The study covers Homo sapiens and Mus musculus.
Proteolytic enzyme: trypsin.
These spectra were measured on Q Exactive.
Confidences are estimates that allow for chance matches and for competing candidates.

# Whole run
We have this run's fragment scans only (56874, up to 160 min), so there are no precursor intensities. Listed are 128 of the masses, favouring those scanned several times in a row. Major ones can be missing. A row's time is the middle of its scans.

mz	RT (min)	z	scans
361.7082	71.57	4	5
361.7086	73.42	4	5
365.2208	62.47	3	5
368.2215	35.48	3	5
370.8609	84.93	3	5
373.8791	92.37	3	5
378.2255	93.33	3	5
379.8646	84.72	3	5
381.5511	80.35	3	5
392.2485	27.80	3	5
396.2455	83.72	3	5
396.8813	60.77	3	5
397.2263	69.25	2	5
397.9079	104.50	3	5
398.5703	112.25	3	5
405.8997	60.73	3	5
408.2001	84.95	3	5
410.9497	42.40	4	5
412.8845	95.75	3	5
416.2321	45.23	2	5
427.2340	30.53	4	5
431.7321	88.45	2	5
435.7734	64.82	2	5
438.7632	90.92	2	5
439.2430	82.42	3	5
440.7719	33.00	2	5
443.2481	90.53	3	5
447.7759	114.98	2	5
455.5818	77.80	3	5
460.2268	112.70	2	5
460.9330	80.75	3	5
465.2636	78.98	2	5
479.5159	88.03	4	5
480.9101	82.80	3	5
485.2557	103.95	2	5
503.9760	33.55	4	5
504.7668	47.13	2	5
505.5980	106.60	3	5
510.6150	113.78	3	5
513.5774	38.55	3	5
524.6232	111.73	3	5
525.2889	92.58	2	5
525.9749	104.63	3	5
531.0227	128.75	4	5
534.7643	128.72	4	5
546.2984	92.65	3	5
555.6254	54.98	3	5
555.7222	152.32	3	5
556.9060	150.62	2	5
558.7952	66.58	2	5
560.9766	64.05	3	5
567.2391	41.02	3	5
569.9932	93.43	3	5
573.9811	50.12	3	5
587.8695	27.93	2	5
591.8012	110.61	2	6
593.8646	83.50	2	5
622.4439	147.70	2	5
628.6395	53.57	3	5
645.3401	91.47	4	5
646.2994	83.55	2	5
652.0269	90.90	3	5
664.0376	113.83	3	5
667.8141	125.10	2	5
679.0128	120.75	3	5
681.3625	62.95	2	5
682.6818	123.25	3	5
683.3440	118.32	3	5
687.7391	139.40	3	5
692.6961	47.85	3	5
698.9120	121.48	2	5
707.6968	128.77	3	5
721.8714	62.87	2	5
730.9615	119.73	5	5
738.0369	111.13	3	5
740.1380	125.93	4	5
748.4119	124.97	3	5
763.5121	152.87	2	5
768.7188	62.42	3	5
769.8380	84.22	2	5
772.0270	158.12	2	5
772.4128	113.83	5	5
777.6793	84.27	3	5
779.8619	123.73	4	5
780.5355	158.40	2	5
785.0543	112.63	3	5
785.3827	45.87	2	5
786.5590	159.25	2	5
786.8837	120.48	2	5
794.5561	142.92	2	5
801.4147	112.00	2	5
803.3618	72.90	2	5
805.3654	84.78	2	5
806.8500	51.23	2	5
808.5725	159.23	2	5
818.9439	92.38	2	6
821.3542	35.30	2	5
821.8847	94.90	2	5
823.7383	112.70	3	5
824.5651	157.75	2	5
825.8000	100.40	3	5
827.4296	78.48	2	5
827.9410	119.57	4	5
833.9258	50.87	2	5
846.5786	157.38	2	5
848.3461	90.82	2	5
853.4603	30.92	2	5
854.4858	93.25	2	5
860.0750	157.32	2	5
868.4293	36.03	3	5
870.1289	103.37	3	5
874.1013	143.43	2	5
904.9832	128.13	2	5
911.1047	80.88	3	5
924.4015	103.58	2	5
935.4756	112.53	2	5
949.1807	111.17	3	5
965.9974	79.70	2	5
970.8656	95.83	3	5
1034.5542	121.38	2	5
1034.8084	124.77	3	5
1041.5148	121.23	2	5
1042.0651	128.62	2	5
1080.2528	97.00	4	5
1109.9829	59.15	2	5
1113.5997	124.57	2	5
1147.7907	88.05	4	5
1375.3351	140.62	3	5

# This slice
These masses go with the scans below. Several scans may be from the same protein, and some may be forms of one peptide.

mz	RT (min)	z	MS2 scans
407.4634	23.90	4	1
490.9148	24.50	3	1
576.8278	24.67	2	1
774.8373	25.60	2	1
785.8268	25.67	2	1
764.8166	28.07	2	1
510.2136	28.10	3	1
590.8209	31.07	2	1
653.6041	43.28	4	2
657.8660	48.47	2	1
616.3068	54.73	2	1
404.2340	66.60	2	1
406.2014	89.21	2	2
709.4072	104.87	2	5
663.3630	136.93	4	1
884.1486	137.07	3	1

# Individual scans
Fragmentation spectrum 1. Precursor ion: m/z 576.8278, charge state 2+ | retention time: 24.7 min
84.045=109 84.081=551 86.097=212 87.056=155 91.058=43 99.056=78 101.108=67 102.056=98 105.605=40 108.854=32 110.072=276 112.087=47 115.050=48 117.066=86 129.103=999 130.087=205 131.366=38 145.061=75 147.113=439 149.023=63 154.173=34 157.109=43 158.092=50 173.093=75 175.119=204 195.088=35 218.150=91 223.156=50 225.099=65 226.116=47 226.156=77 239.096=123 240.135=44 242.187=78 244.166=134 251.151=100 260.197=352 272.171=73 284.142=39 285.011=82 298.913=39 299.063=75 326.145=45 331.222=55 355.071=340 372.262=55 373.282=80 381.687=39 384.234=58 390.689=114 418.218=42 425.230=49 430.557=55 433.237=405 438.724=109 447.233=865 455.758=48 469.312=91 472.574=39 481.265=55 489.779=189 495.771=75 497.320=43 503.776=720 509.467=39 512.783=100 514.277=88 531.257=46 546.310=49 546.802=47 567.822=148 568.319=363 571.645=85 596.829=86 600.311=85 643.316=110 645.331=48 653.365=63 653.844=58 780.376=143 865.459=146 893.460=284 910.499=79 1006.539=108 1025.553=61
Interpreted peaks: {"imm. E-H2O": 84.045, "imm. K-NH3": 84.081, "imm. L/I": 86.097, "a1": 87.056, "imm. K": 101.108, "imm. E": 102.056, "imm. H": 110.072, "imm. R-NH3": 112.087, "y1-H2O": 129.103, "y1-NH3": 130.087, "y1": 147.113, "HL-CO internal": 223.156, "b2-NH3": 226.116, "y2-H2O": 242.187, "HL internal": 251.151, "y2": 260.197, "y3": 373.282, "b6-H2O++": 381.687, "b6++": 390.689, "b7-NH3++": 438.724, "b7++": 447.233, "y7++": 455.758, "b8++": 503.776, "b4": 514.277, "prec-H2O++": 567.822, "prec-NH3++": 568.319, "b5": 643.316, "b6": 780.376, "b7": 893.460, "b8": 1006.539}
Top candidate: NKRDEHLLK, probability 0.99
From: Importin subunit alpha-4 (KPNA3, O00505) (or a close relative)

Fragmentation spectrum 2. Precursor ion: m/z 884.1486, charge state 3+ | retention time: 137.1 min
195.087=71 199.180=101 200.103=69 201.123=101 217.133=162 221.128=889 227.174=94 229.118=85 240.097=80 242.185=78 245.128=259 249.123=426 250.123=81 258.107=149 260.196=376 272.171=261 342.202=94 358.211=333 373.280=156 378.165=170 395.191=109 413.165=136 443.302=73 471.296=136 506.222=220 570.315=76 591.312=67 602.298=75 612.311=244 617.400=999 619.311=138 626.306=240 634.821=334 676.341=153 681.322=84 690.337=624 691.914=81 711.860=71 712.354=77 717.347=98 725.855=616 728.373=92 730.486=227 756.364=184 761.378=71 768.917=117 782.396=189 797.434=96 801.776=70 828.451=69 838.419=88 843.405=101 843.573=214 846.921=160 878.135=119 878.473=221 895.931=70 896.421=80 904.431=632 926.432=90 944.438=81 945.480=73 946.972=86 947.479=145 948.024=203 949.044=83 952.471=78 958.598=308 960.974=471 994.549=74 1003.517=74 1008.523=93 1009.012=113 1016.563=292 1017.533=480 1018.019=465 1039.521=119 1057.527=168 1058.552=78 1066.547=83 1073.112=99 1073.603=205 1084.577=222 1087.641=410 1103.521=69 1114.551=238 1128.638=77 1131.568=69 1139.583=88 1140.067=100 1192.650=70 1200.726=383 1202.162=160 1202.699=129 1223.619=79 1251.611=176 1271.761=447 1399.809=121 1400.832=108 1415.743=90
Interpreted peaks: {"GH internal": 195.087, "IL-CO internal": 199.180, "QA internal": 200.103, "DI-CO internal": 201.123, "PF-CO internal": 217.133, "a2": 221.128, "IL internal": 227.174, "DI internal": 229.118, "EQ-H2O internal": 240.097, "y2-H2O": 242.185, "PF internal": 245.128, "b2": 249.123, "EQ internal": 258.107, "y2": 260.196, "DIL internal": 342.202, "LPF internal": 358.211, "y3": 373.280, "b3": 378.165, "ILPF internal": 471.296, "b4": 506.222, "a5": 591.312, "y5": 617.400, "b5": 619.311, "b11++": 626.306, "b12-H2O++": 681.322, "b12++": 690.337, "b13-NH3++": 717.347, "b13++": 725.855, "a6": 728.373, "y6": 730.486, "b6": 756.364, "b14++": 782.396, "b15-NH3++": 838.419, "b7": 843.405, "y7": 843.573, "b15++": 846.921, "prec-H2O+++": 878.135, "prec-NH3+++": 878.473, "b16-NH3++": 895.931, "b16++": 904.431, "b8-H2O": 926.432, "b8": 944.438, "y17++": 948.024, "b17-NH3++": 952.471, "y8": 958.598, "b17++": 960.974, "b18-H2O++": 1008.523, "b18-NH3++": 1009.012, "y18++": 1016.563, "b9-H2O": 1039.521, "b9": 1057.527, "y19++": 1073.112, "y9": 1087.641, "b10": 1114.551, "y20-NH3++": 1128.638, "b20++": 1139.583, "y21-H2O++": 1192.650, "y10": 1200.726, "a11": 1223.619, "b11": 1251.611, "y11": 1271.761, "y12": 1399.809}
Top candidate: TFEQLHSTIGHQALEDILPFLLK, probability 0.99
From: Stalled ribosome sensor GCN1 (GCN1, Q92616)

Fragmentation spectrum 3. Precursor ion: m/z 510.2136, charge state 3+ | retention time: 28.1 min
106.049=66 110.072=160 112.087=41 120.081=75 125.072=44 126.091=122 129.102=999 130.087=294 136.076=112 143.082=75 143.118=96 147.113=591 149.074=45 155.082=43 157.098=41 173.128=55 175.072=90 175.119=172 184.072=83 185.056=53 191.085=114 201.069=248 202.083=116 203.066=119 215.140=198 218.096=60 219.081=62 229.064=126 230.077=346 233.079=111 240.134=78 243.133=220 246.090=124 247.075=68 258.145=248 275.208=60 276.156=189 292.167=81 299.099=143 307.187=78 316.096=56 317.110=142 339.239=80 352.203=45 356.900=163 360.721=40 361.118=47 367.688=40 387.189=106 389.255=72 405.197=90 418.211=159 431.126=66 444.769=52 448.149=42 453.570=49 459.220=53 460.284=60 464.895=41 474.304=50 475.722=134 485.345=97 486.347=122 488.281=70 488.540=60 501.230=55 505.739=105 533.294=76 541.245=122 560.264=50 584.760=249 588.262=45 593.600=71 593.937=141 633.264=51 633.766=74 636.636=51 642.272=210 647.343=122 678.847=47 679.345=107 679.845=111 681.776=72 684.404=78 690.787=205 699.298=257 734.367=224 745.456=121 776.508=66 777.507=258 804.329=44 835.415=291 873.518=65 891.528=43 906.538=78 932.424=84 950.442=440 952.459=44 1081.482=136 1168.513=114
Interpreted peaks: {"y1-H2O": 129.102, "y1-NH3": 130.087, "y1": 147.113, "DS-CO internal": 175.072, "SN-H2O internal": 184.072, "DS-H2O internal": 185.056, "SM-CO internal": 191.085, "SM-H2O internal": 201.069, "SN internal": 202.083, "DS internal": 203.066, "a2": 218.096, "SM internal": 219.081, "b2-NH3": 229.064, "ND internal": 230.077, "b2": 246.090, "MD internal": 247.075, "y2-H2O": 258.145, "y2": 276.156, "NDS-H2O internal": 299.099, "NDS internal": 317.110, "b3": 361.118, "y6++": 367.688, "y3-H2O": 387.189, "y3": 405.197, "y7++": 418.211, "b4-NH3": 431.126, "b4": 448.149, "SNKE internal": 459.220, "y8++": 475.722, "NKEE internal": 501.230, "y4": 533.294, "y9++": 541.245, "y10++": 584.760, "y11-H2O++": 633.264, "y11-NH3++": 633.766, "y11++": 642.272, "y12-NH3++": 690.787, "y12++": 699.298, "y6": 734.367, "y7": 835.415, "y8-H2O": 932.424, "y8": 950.442, "y9": 1081.482, "y10": 1168.513}
Top candidate: MNDSMDTSNKEEK, probability 0.99
From: Retinoblastoma-associated protein (RB1, P06400)

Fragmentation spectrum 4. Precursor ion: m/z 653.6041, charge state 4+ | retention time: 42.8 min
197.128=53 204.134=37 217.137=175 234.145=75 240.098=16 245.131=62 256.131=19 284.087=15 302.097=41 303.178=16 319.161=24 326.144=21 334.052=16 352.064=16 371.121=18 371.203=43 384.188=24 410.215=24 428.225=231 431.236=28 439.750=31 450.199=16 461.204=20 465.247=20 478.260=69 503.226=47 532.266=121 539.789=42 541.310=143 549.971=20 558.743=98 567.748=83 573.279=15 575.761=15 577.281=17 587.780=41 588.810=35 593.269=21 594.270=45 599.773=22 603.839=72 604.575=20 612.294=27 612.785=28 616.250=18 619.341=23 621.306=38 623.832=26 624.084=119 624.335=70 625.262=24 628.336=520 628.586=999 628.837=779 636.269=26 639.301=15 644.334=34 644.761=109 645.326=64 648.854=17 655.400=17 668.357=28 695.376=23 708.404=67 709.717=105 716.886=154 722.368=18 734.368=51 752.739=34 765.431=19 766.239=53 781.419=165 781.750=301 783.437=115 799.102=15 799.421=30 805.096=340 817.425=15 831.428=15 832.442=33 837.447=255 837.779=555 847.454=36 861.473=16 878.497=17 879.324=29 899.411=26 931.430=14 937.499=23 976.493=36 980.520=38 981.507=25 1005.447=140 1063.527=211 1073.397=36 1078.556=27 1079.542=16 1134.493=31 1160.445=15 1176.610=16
Interpreted peaks: none made
Top candidate: no reliable match
Some peaks fit a peptide that may have been co-isolated: MISEIDKEGTGK (2+), giving y2 204.134, b2 245.131, b4 461.204, y6 619.341, y7 734.368, y8 847.454, y9 976.493, y10 1063.527, y11 1176.610

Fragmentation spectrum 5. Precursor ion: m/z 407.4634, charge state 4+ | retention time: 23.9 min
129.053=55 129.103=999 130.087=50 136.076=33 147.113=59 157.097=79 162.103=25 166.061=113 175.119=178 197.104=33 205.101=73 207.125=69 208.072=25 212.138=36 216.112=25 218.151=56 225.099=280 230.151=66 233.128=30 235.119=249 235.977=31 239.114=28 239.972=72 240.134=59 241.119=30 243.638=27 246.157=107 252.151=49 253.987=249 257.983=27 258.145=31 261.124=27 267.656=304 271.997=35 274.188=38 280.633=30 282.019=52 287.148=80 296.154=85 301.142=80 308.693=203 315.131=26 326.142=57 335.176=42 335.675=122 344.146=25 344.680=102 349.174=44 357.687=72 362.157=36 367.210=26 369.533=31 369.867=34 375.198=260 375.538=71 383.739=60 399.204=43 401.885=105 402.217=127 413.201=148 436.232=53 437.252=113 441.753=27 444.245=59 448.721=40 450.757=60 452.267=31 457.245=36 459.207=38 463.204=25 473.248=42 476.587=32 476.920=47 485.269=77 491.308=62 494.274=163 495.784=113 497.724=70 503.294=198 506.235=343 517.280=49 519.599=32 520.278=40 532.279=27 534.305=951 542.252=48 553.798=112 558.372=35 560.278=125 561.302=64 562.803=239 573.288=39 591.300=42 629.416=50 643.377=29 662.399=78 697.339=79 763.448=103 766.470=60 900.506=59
Interpreted peaks: {"y1": 175.119, "y4-NH3++": 243.638, "y2": 246.157, "y4++": 252.151, "y5++": 308.693, "QAD internal": 315.131, "b7++": 349.174, "y3": 375.198, "b8++": 413.201, "b9++": 448.721, "y8-NH3++": 457.245, "b5": 473.248, "b10-NH3++": 497.724, "y4": 503.294, "b10++": 506.235, "b6": 560.278, "b7": 697.339}
Top candidate: RSASASHQADIKEAR, probability 0.99
From: Delta(14)-sterol reductase LBR (LBR, Q14739)

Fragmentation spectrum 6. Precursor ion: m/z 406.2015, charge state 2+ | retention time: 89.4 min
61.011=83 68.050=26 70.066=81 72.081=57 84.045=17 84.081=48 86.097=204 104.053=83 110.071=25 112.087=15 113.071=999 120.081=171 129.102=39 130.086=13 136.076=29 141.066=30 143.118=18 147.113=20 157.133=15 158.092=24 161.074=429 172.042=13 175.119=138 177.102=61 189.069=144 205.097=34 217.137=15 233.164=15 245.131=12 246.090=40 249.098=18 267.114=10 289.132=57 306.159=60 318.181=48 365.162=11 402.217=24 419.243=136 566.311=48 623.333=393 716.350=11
Interpreted peaks: {"imm. L/I": 86.097, "imm. M": 104.053, "imm. R-NH3": 112.087, "imm. F": 120.081, "y1-NH3": 158.092, "a2": 161.074, "y1": 175.119, "GF-CO internal": 177.102, "b2": 189.069, "GF internal": 205.097, "LM-CO internal": 217.137, "LM internal": 245.131, "b3": 246.090, "y2-NH3": 289.132, "y2": 306.159, "GFL internal": 318.181, "y3-NH3": 402.217, "y3": 419.243, "y4": 566.311, "y5": 623.333}
Top candidate: GMGFLMR, probability 0.99
From: Stalled ribosome sensor GCN1 (GCN1, Q92616)

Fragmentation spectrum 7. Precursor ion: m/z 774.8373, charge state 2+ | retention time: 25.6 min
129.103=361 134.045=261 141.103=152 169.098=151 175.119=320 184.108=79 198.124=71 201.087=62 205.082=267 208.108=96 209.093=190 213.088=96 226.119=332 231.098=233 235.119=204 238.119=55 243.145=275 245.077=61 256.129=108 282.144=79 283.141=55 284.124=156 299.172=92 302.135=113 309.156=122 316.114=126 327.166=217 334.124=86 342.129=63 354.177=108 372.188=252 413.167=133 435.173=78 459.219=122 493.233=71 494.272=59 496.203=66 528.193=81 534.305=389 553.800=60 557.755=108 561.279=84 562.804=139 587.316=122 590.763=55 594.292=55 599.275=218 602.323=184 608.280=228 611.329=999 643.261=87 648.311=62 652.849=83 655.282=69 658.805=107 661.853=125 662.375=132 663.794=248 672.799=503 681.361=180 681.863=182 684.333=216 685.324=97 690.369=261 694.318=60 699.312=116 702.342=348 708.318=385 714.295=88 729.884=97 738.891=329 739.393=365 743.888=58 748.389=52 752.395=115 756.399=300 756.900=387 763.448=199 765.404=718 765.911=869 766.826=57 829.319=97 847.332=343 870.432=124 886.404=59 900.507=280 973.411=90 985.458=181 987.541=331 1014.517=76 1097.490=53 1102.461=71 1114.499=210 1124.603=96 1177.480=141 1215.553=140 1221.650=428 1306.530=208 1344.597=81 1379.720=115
Interpreted peaks: {"y1": 134.045, "y2": 205.082, "b2-NH3": 226.119, "b2": 243.145, "DPA internal": 284.124, "TEA internal": 302.135, "y3-H2O": 316.114, "y3": 334.124, "b3-H2O": 354.177, "b3": 372.188, "PADE internal": 413.167, "y4": 435.173, "b4": 459.219, "b9++": 493.233, "b10++": 557.755, "b5": 587.316, "b11-H2O++": 599.275, "b11++": 608.280, "PADETE internal": 643.261, "b12-H2O++": 663.794, "b12++": 672.799, "b6-H2O": 684.333, "b13-H2O++": 699.312, "b6": 702.342, "b13++": 708.318, "y8-H2O": 829.319, "y8": 847.332, "b8": 870.432, "b9": 985.458, "b10": 1114.499, "y11": 1177.480, "b11": 1215.553, "y12": 1306.530, "b12": 1344.597}
Top candidate: NKESKDPADETEAD, probability 0.99
From: Stathmin (STMN1, P16949)

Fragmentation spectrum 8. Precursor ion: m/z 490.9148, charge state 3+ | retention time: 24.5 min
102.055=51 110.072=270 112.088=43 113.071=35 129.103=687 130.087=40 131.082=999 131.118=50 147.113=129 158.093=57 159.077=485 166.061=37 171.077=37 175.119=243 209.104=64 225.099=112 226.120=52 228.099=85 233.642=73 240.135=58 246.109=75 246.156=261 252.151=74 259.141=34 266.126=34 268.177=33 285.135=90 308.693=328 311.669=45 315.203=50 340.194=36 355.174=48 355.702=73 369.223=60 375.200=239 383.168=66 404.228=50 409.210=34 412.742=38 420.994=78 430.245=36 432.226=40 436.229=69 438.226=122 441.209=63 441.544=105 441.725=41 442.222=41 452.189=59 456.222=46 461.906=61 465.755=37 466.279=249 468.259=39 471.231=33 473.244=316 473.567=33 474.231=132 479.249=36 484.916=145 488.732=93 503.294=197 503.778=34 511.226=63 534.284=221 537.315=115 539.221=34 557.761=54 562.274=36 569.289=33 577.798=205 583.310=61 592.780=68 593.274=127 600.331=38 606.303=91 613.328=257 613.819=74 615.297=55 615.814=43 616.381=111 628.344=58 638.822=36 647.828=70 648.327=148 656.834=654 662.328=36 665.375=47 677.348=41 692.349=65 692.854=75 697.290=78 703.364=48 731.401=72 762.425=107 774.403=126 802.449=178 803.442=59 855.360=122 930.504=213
Compared with scan 5, the neutral mass is about 156.10 Da lighter. Recurring here: that scan's y1, y2, y3, y4, y4++ and y5++.
Interpreted peaks: {"imm. E": 102.055, "imm. H": 110.072, "imm. R-NH3": 112.088, "a2": 131.082, "y1-NH3": 158.093, "b2": 159.077, "y1": 175.119, "SH internal": 225.099, "b3-H2O": 228.099, "b3": 246.109, "y2": 246.156, "y4++": 252.151, "HQ internal": 266.126, "y5++": 308.693, "y3": 375.200, "SASH internal": 383.168, "y12+++": 438.226, "HQAD internal": 452.189, "y13+++": 461.906, "y8++": 465.755, "prec-H2O+++": 484.916, "y4": 503.294, "y9++": 534.284, "y10-NH3++": 569.289, "y10++": 577.798, "y5": 616.381, "y12-H2O++": 647.828, "y12-NH3++": 648.327, "y12++": 656.834, "y13++": 692.349, "y13++ isotope": 692.854, "y6": 731.401, "y7": 802.449, "b9": 855.360, "y8": 930.504}
Top candidate: SASASHQADIKEAR, probability 0.99
From: Delta(14)-sterol reductase LBR (LBR, Q14739)

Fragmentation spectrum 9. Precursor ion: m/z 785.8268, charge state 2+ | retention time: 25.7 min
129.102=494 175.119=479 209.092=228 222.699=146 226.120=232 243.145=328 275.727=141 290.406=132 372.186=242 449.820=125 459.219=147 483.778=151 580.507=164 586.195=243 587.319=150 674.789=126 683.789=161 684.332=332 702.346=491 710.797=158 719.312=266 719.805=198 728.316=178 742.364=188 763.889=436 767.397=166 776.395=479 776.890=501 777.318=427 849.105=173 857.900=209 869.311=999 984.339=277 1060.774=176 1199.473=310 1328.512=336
Compared with scan 7, this peptide measures about 21.98 Da heavier. Recurring here: scan 7's b2, b3, b4, b5 and b6. Shifted by that mass, divided by the ion's charge: scan 7's b12++ to 683.789, b13++ to 719.312, y8 to 869.311, y11 to 1199.473, y12 to 1328.512.
Interpreted peaks: {"b2-NH3": 226.120, "b2": 243.145, "b3": 372.186, "b4": 459.219, "y5": 586.195, "b5": 587.319, "b12-H2O++": 674.789, "b12++": 683.789, "b6-H2O": 684.332, "b6": 702.346, "b13-NH3++": 710.797, "b13++": 719.312, "y13-H2O++": 719.805, "prec-NH3++": 777.318, "y8": 869.311, "y9": 984.339, "y11": 1199.473, "y12": 1328.512}
Top candidate: NKESKDPADETEAD with a sodium ion in place of a proton (+21.982 Da) (unlocalised), probability 0.90
From: Stathmin (STMN1, P16949)

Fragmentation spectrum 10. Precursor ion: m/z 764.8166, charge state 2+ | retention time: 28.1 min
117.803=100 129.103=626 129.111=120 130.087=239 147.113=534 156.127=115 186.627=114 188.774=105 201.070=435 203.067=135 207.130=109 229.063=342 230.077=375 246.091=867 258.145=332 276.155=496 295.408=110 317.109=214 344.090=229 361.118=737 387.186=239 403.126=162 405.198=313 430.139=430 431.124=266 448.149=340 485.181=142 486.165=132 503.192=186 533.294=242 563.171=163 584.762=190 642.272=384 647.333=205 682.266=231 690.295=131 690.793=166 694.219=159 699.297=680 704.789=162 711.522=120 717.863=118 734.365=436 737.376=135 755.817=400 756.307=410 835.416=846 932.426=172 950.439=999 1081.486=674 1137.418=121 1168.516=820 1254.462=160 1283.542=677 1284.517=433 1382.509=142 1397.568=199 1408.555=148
The same neutral mass as scan 3, at another charge and at about the same time. Recurring here: scan 3's y6, y7, y8, y9, y10, y10++, y11++ and y12++.
Interpreted peaks: {"y1-H2O": 129.103, "y1-NH3": 130.087, "y1": 147.113, "DS internal": 203.067, "b2-NH3": 229.063, "ND internal": 230.077, "b2": 246.091, "y2-H2O": 258.145, "y2": 276.155, "NDS internal": 317.109, "b3-NH3": 344.090, "b3": 361.118, "y3-H2O": 387.186, "y3": 405.198, "b4-H2O": 430.139, "b4-NH3": 431.124, "b4": 448.149, "y4": 533.294, "y10++": 584.762, "y11++": 642.272, "y5": 647.333, "y12-H2O++": 690.295, "y12-H2O++ isotope": 690.793, "b6": 694.219, "y12++": 699.297, "y6": 734.365, "prec-H2O++": 755.817, "prec-NH3++": 756.307, "y7": 835.416, "y8-H2O": 932.426, "y8": 950.439, "y9": 1081.486, "y10": 1168.516, "y11": 1283.542, "b12": 1382.509, "y12": 1397.568}
Top candidate: MNDSMDTSNKEEK, probability 0.99
From: Retinoblastoma-associated protein (RB1, P06400)

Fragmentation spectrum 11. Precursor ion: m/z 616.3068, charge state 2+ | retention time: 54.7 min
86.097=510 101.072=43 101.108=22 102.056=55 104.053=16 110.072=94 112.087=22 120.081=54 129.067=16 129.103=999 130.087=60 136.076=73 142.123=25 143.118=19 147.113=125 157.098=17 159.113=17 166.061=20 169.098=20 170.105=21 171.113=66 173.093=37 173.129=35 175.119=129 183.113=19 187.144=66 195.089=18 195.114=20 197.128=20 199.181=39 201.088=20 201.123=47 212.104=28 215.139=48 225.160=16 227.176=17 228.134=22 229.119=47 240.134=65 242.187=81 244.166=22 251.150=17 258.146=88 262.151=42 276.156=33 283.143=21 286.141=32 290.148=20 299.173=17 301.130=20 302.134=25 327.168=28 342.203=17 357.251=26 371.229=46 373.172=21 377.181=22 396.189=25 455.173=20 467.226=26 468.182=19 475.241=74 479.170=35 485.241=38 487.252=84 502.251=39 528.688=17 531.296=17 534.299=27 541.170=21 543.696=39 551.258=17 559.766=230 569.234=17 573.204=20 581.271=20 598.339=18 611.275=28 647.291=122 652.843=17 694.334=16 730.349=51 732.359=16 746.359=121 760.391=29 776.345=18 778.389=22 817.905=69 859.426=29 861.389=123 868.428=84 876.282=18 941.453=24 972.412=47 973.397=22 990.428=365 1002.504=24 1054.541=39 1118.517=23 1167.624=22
Interpreted peaks: {"imm. L/I": 86.097, "imm. K": 101.108, "imm. E": 102.056, "imm. R-NH3": 112.087, "y1": 175.119, "b2-NH3": 225.160, "b2": 242.187, "b3": 371.229, "KED internal": 373.172, "y3": 475.241, "y9++": 559.766, "y5": 647.291, "y6": 746.359, "y7": 861.389, "y8-H2O": 972.412, "y8-NH3": 973.397, "y8": 990.428, "y9": 1118.517}
Top candidate: IKEDVGDNWR, probability 0.99
From: Protein Hook homolog 1 (HOOK1, Q9UJC3)

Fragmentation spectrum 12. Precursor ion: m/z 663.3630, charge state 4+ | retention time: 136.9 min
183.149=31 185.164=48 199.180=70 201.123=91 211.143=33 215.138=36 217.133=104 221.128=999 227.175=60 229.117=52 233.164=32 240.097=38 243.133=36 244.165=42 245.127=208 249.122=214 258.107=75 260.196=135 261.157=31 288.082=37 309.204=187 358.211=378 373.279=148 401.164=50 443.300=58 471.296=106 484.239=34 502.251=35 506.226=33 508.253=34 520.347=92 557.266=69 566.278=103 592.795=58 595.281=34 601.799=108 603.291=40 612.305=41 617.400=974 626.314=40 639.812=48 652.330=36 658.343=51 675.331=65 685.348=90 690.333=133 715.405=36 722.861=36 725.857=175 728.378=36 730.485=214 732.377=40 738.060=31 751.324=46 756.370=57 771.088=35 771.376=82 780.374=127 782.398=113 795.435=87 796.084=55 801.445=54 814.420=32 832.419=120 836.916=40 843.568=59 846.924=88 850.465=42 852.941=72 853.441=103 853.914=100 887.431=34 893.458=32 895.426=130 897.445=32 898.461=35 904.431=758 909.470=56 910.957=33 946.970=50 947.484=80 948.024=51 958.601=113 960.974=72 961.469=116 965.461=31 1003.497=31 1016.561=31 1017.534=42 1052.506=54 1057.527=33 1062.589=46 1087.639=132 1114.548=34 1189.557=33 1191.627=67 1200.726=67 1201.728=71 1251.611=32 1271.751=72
The same neutral mass as scan 2, at another charge and at about the same time. Shared peaks include that scan's y6, y7, y8, y9, y10, y11, y17++ and y18++.
Interpreted peaks: {"LP-CO internal": 183.149, "IL-CO internal": 199.180, "DI-CO internal": 201.123, "LP internal": 211.143, "TI internal": 215.138, "PF-CO internal": 217.133, "a2": 221.128, "IL internal": 227.175, "DI internal": 229.117, "FL-CO internal": 233.164, "EQ-H2O internal": 240.097, "LE internal": 243.133, "PF internal": 245.127, "b2": 249.122, "EQ internal": 258.107, "y2": 260.196, "FL internal": 261.157, "y5++": 309.204, "LPF internal": 358.211, "y3": 373.279, "ILPF internal": 471.296, "b13+++": 484.239, "b4": 506.226, "EQLH internal": 508.253, "y4": 520.347, "b16+++": 603.291, "y5": 617.400, "b11++": 626.314, "b12++": 690.333, "b13++": 725.857, "y6": 730.485, "b6": 756.370, "b14++": 782.398, "y21+++": 801.445, "y7": 843.568, "b15++": 846.924, "y22+++": 850.465, "b16-H2O++": 895.426, "b16++": 904.431, "y17++": 948.024, "y8": 958.601, "b17++": 960.974, "b17++ isotope": 961.469, "y18++": 1016.561, "b9": 1057.527, "y9": 1087.639, "b10": 1114.548, "y10": 1200.726, "y10 isotope": 1201.728, "b11": 1251.611, "y11": 1271.751}
Top candidate: TFEQLHSTIGHQALEDILPFLLK, probability 0.99
From: Stalled ribosome sensor GCN1 (GCN1, Q92616)

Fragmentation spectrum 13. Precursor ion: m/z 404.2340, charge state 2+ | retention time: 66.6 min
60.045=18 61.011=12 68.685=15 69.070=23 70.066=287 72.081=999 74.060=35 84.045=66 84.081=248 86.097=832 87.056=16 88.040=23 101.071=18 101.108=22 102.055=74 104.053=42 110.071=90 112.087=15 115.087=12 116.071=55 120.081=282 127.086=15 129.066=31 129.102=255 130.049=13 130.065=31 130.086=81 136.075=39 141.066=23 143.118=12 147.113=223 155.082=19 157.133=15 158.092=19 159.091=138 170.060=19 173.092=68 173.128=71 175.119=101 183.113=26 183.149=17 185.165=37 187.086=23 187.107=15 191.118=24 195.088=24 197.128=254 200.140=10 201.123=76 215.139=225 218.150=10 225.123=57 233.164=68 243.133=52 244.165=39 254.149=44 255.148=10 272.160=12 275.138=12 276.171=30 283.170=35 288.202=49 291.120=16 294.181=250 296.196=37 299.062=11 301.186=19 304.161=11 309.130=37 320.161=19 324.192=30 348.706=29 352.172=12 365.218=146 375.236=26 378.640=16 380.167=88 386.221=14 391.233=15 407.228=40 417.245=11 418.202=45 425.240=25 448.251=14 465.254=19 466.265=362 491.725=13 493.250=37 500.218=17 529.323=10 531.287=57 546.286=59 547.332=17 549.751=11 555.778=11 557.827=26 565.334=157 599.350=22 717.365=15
Interpreted peaks: {"imm. V": 72.081, "imm. T": 74.060, "imm. E-H2O": 84.045, "imm. K-NH3": 84.081, "imm. L/I": 86.097, "imm. K": 101.108, "a1": 102.055, "imm. F": 120.081, "y1-H2O": 129.102, "y1-NH3": 130.086, "y1": 147.113, "y2-H2O": 200.140, "y2-NH3": 201.123, "a2": 215.139, "y2": 218.150, "b2-H2O": 225.123, "b2": 243.133, "y5++": 283.170, "TFA internal": 320.161, "b3-H2O": 324.192, "y3": 365.218, "b4-H2O": 425.240, "y4-H2O": 448.251, "y4": 466.265, "y5": 565.334}
Top candidate: ELVTFAK, probability 0.99
From: Protein timeless homolog (TIMELESS, Q9UNS1)

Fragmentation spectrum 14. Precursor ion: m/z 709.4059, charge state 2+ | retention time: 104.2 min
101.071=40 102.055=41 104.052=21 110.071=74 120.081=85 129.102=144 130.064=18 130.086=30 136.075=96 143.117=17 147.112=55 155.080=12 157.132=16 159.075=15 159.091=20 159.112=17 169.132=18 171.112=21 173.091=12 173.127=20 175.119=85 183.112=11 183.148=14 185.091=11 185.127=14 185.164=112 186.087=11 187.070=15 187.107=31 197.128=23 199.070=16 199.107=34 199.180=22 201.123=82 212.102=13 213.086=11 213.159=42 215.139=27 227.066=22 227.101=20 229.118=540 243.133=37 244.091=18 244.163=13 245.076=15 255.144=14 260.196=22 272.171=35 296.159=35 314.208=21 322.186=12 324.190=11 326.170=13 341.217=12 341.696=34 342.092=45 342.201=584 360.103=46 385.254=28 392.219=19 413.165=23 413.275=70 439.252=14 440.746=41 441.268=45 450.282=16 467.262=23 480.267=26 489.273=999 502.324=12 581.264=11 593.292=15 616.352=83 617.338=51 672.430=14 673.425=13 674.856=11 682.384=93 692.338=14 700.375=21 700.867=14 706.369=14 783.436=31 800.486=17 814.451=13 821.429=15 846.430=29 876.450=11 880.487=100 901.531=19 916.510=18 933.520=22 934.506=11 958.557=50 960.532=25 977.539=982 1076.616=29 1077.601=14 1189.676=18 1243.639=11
Interpreted peaks: {"imm. E": 102.055, "VP-CO internal": 169.132, "PT-CO internal": 171.112, "y1": 175.119, "LV-CO internal": 185.164, "VP internal": 197.128, "PT internal": 199.107, "a2": 201.123, "LV internal": 213.159, "EL-CO internal": 215.139, "b2": 229.118, "EL internal": 243.133, "y2-NH3": 255.144, "y2": 272.171, "PPT internal": 296.159, "a3": 314.208, "b3-H2O": 324.190, "y6++": 341.696, "b3": 342.201, "y3": 385.254, "y7++": 392.219, "a4": 413.275, "ELVP internal": 439.252, "y8++": 440.746, "b4": 441.268, "y9-H2O++": 480.267, "y9++": 489.273, "PPTPAE internal": 593.292, "y6": 682.384, "y7": 783.436, "y8": 880.487, "y9": 977.539, "y10": 1076.616}
Top candidate: VELVPPTPAEIPR, probability 0.99
From: ATP synthase F(0) complex subunit g, mitochondrial (ATP5MG, O75964) (or a close relative)

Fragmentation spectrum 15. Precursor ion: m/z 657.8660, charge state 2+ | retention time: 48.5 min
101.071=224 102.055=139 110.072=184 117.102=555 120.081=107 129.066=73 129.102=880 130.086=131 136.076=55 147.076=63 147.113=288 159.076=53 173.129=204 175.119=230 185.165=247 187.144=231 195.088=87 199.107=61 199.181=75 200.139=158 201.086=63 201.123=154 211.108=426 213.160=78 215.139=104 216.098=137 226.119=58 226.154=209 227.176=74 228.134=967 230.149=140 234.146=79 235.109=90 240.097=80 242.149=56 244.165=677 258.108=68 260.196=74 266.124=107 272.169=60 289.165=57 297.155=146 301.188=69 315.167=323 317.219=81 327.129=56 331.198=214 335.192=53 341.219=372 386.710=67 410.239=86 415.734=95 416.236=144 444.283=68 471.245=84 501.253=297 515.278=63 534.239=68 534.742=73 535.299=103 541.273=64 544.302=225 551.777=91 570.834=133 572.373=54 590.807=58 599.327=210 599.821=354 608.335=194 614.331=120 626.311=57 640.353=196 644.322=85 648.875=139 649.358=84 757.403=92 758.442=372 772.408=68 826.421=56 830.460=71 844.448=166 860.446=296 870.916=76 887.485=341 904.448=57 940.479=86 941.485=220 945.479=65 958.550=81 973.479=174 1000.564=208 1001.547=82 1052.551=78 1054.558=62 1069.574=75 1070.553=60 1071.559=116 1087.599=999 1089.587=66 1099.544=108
Interpreted peaks: {"imm. Q": 101.071, "imm. E": 102.055, "y1-H2O": 129.102, "y1-NH3": 130.086, "y1": 147.113, "SL-CO internal": 173.129, "a2": 200.139, "SL internal": 201.123, "b2-NH3": 211.108, "QS internal": 216.098, "y2-H2O": 226.154, "b2": 228.134, "y2": 244.165, "b3-H2O": 297.155, "b3": 315.167, "y3": 331.198, "b4-H2O": 410.239, "y4": 444.283, "y10-H2O++": 535.299, "y10++": 544.302, "y5": 572.373, "y11-H2O++": 599.327, "y11-NH3++": 599.821, "y11++": 608.335, "prec-NH3++": 649.358, "y7": 758.442, "y8": 887.485, "y9": 1000.564, "b10": 1071.559, "y10": 1087.599}
Top candidate: VQSLEGEKLSPK, probability 0.99
From: Microtubule-associated protein 1B (MAP1B, P46821)

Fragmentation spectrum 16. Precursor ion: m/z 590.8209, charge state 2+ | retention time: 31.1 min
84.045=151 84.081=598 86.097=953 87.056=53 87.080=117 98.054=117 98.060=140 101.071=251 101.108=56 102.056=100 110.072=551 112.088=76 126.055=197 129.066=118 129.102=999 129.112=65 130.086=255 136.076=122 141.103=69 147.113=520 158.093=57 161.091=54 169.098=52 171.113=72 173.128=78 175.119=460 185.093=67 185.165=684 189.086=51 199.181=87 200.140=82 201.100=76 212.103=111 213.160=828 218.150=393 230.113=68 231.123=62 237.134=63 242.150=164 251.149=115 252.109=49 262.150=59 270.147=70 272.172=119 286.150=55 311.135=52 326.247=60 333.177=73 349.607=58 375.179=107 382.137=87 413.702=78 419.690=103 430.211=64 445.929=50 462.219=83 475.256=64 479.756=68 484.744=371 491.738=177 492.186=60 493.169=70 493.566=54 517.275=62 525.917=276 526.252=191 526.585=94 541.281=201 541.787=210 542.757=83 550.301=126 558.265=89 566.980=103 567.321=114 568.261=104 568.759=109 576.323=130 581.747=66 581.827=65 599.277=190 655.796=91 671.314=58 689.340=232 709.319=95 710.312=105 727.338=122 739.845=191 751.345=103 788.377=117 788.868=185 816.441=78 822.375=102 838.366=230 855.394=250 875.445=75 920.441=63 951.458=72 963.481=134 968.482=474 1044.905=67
Interpreted peaks: {"imm. E-H2O": 84.045, "imm. K-NH3": 84.081, "imm. L/I": 86.097, "imm. Q": 101.071, "imm. K": 101.108, "imm. E": 102.056, "imm. H": 110.072, "y1-H2O": 129.102, "y1-NH3": 130.086, "y1": 147.113, "a2": 185.165, "y2-H2O": 200.140, "b2": 213.160, "y2": 218.150, "IQ internal": 242.150, "b3": 326.247, "y3": 333.177, "HED internal": 382.137, "y7-NH3++": 419.690, "y4": 462.219, "y8++": 484.744, "y9++": 541.281, "y9++ isotope": 541.787, "y5": 599.277, "y6-NH3": 710.312, "y6": 727.338, "y7-NH3": 838.366, "y7": 855.394, "y8-NH3": 951.458, "b8": 963.481, "y8": 968.482}
Top candidate: VLIQQHEDAK, probability 0.99
From: Protein Shroom2 (SHROOM2, Q13796)

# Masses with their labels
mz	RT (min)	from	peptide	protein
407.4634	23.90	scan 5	RSASASHQADIKEAR	LBR
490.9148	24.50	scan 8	SASASHQADIKEAR	LBR
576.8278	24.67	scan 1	NKRDEHLLK	KPNA3 (or a close relative)
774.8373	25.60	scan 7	NKESKDPADETEAD	STMN1
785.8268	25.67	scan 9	NKESKDPADETEAD + a sodium ion in place of a proton (+21.982 Da) (site open)	STMN1
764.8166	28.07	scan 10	MNDSMDTSNKEEK	RB1
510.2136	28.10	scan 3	MNDSMDTSNKEEK	RB1
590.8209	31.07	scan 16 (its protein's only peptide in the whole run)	VLIQQHEDAK	SHROOM2 (rests on one peptide)
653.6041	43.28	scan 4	not assigned	-
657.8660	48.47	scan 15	VQSLEGEKLSPK	MAP1B
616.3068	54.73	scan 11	IKEDVGDNWR	HOOK1
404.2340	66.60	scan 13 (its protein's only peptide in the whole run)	ELVTFAK	TIMELESS (rests on one peptide)
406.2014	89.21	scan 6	GMGFLMR	GCN1
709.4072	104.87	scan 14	VELVPPTPAEIPR	ATP5MG (or a close relative)
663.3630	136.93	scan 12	TFEQLHSTIGHQALEDILPFLLK	GCN1
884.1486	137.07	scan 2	TFEQLHSTIGHQALEDILPFLLK	GCN1

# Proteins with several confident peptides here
- Scans 2, 6 and 12: 2 peptides of Stalled ribosome sensor GCN1 (GCN1, Q92616). These scans cover residues 2028-2050 and 2531-2537 of its 2671 residues.
- Scans 5 and 8: 2 peptides of Delta(14)-sterol reductase LBR (LBR, Q14739). These scans cover residues 96-110 of its 615 residues.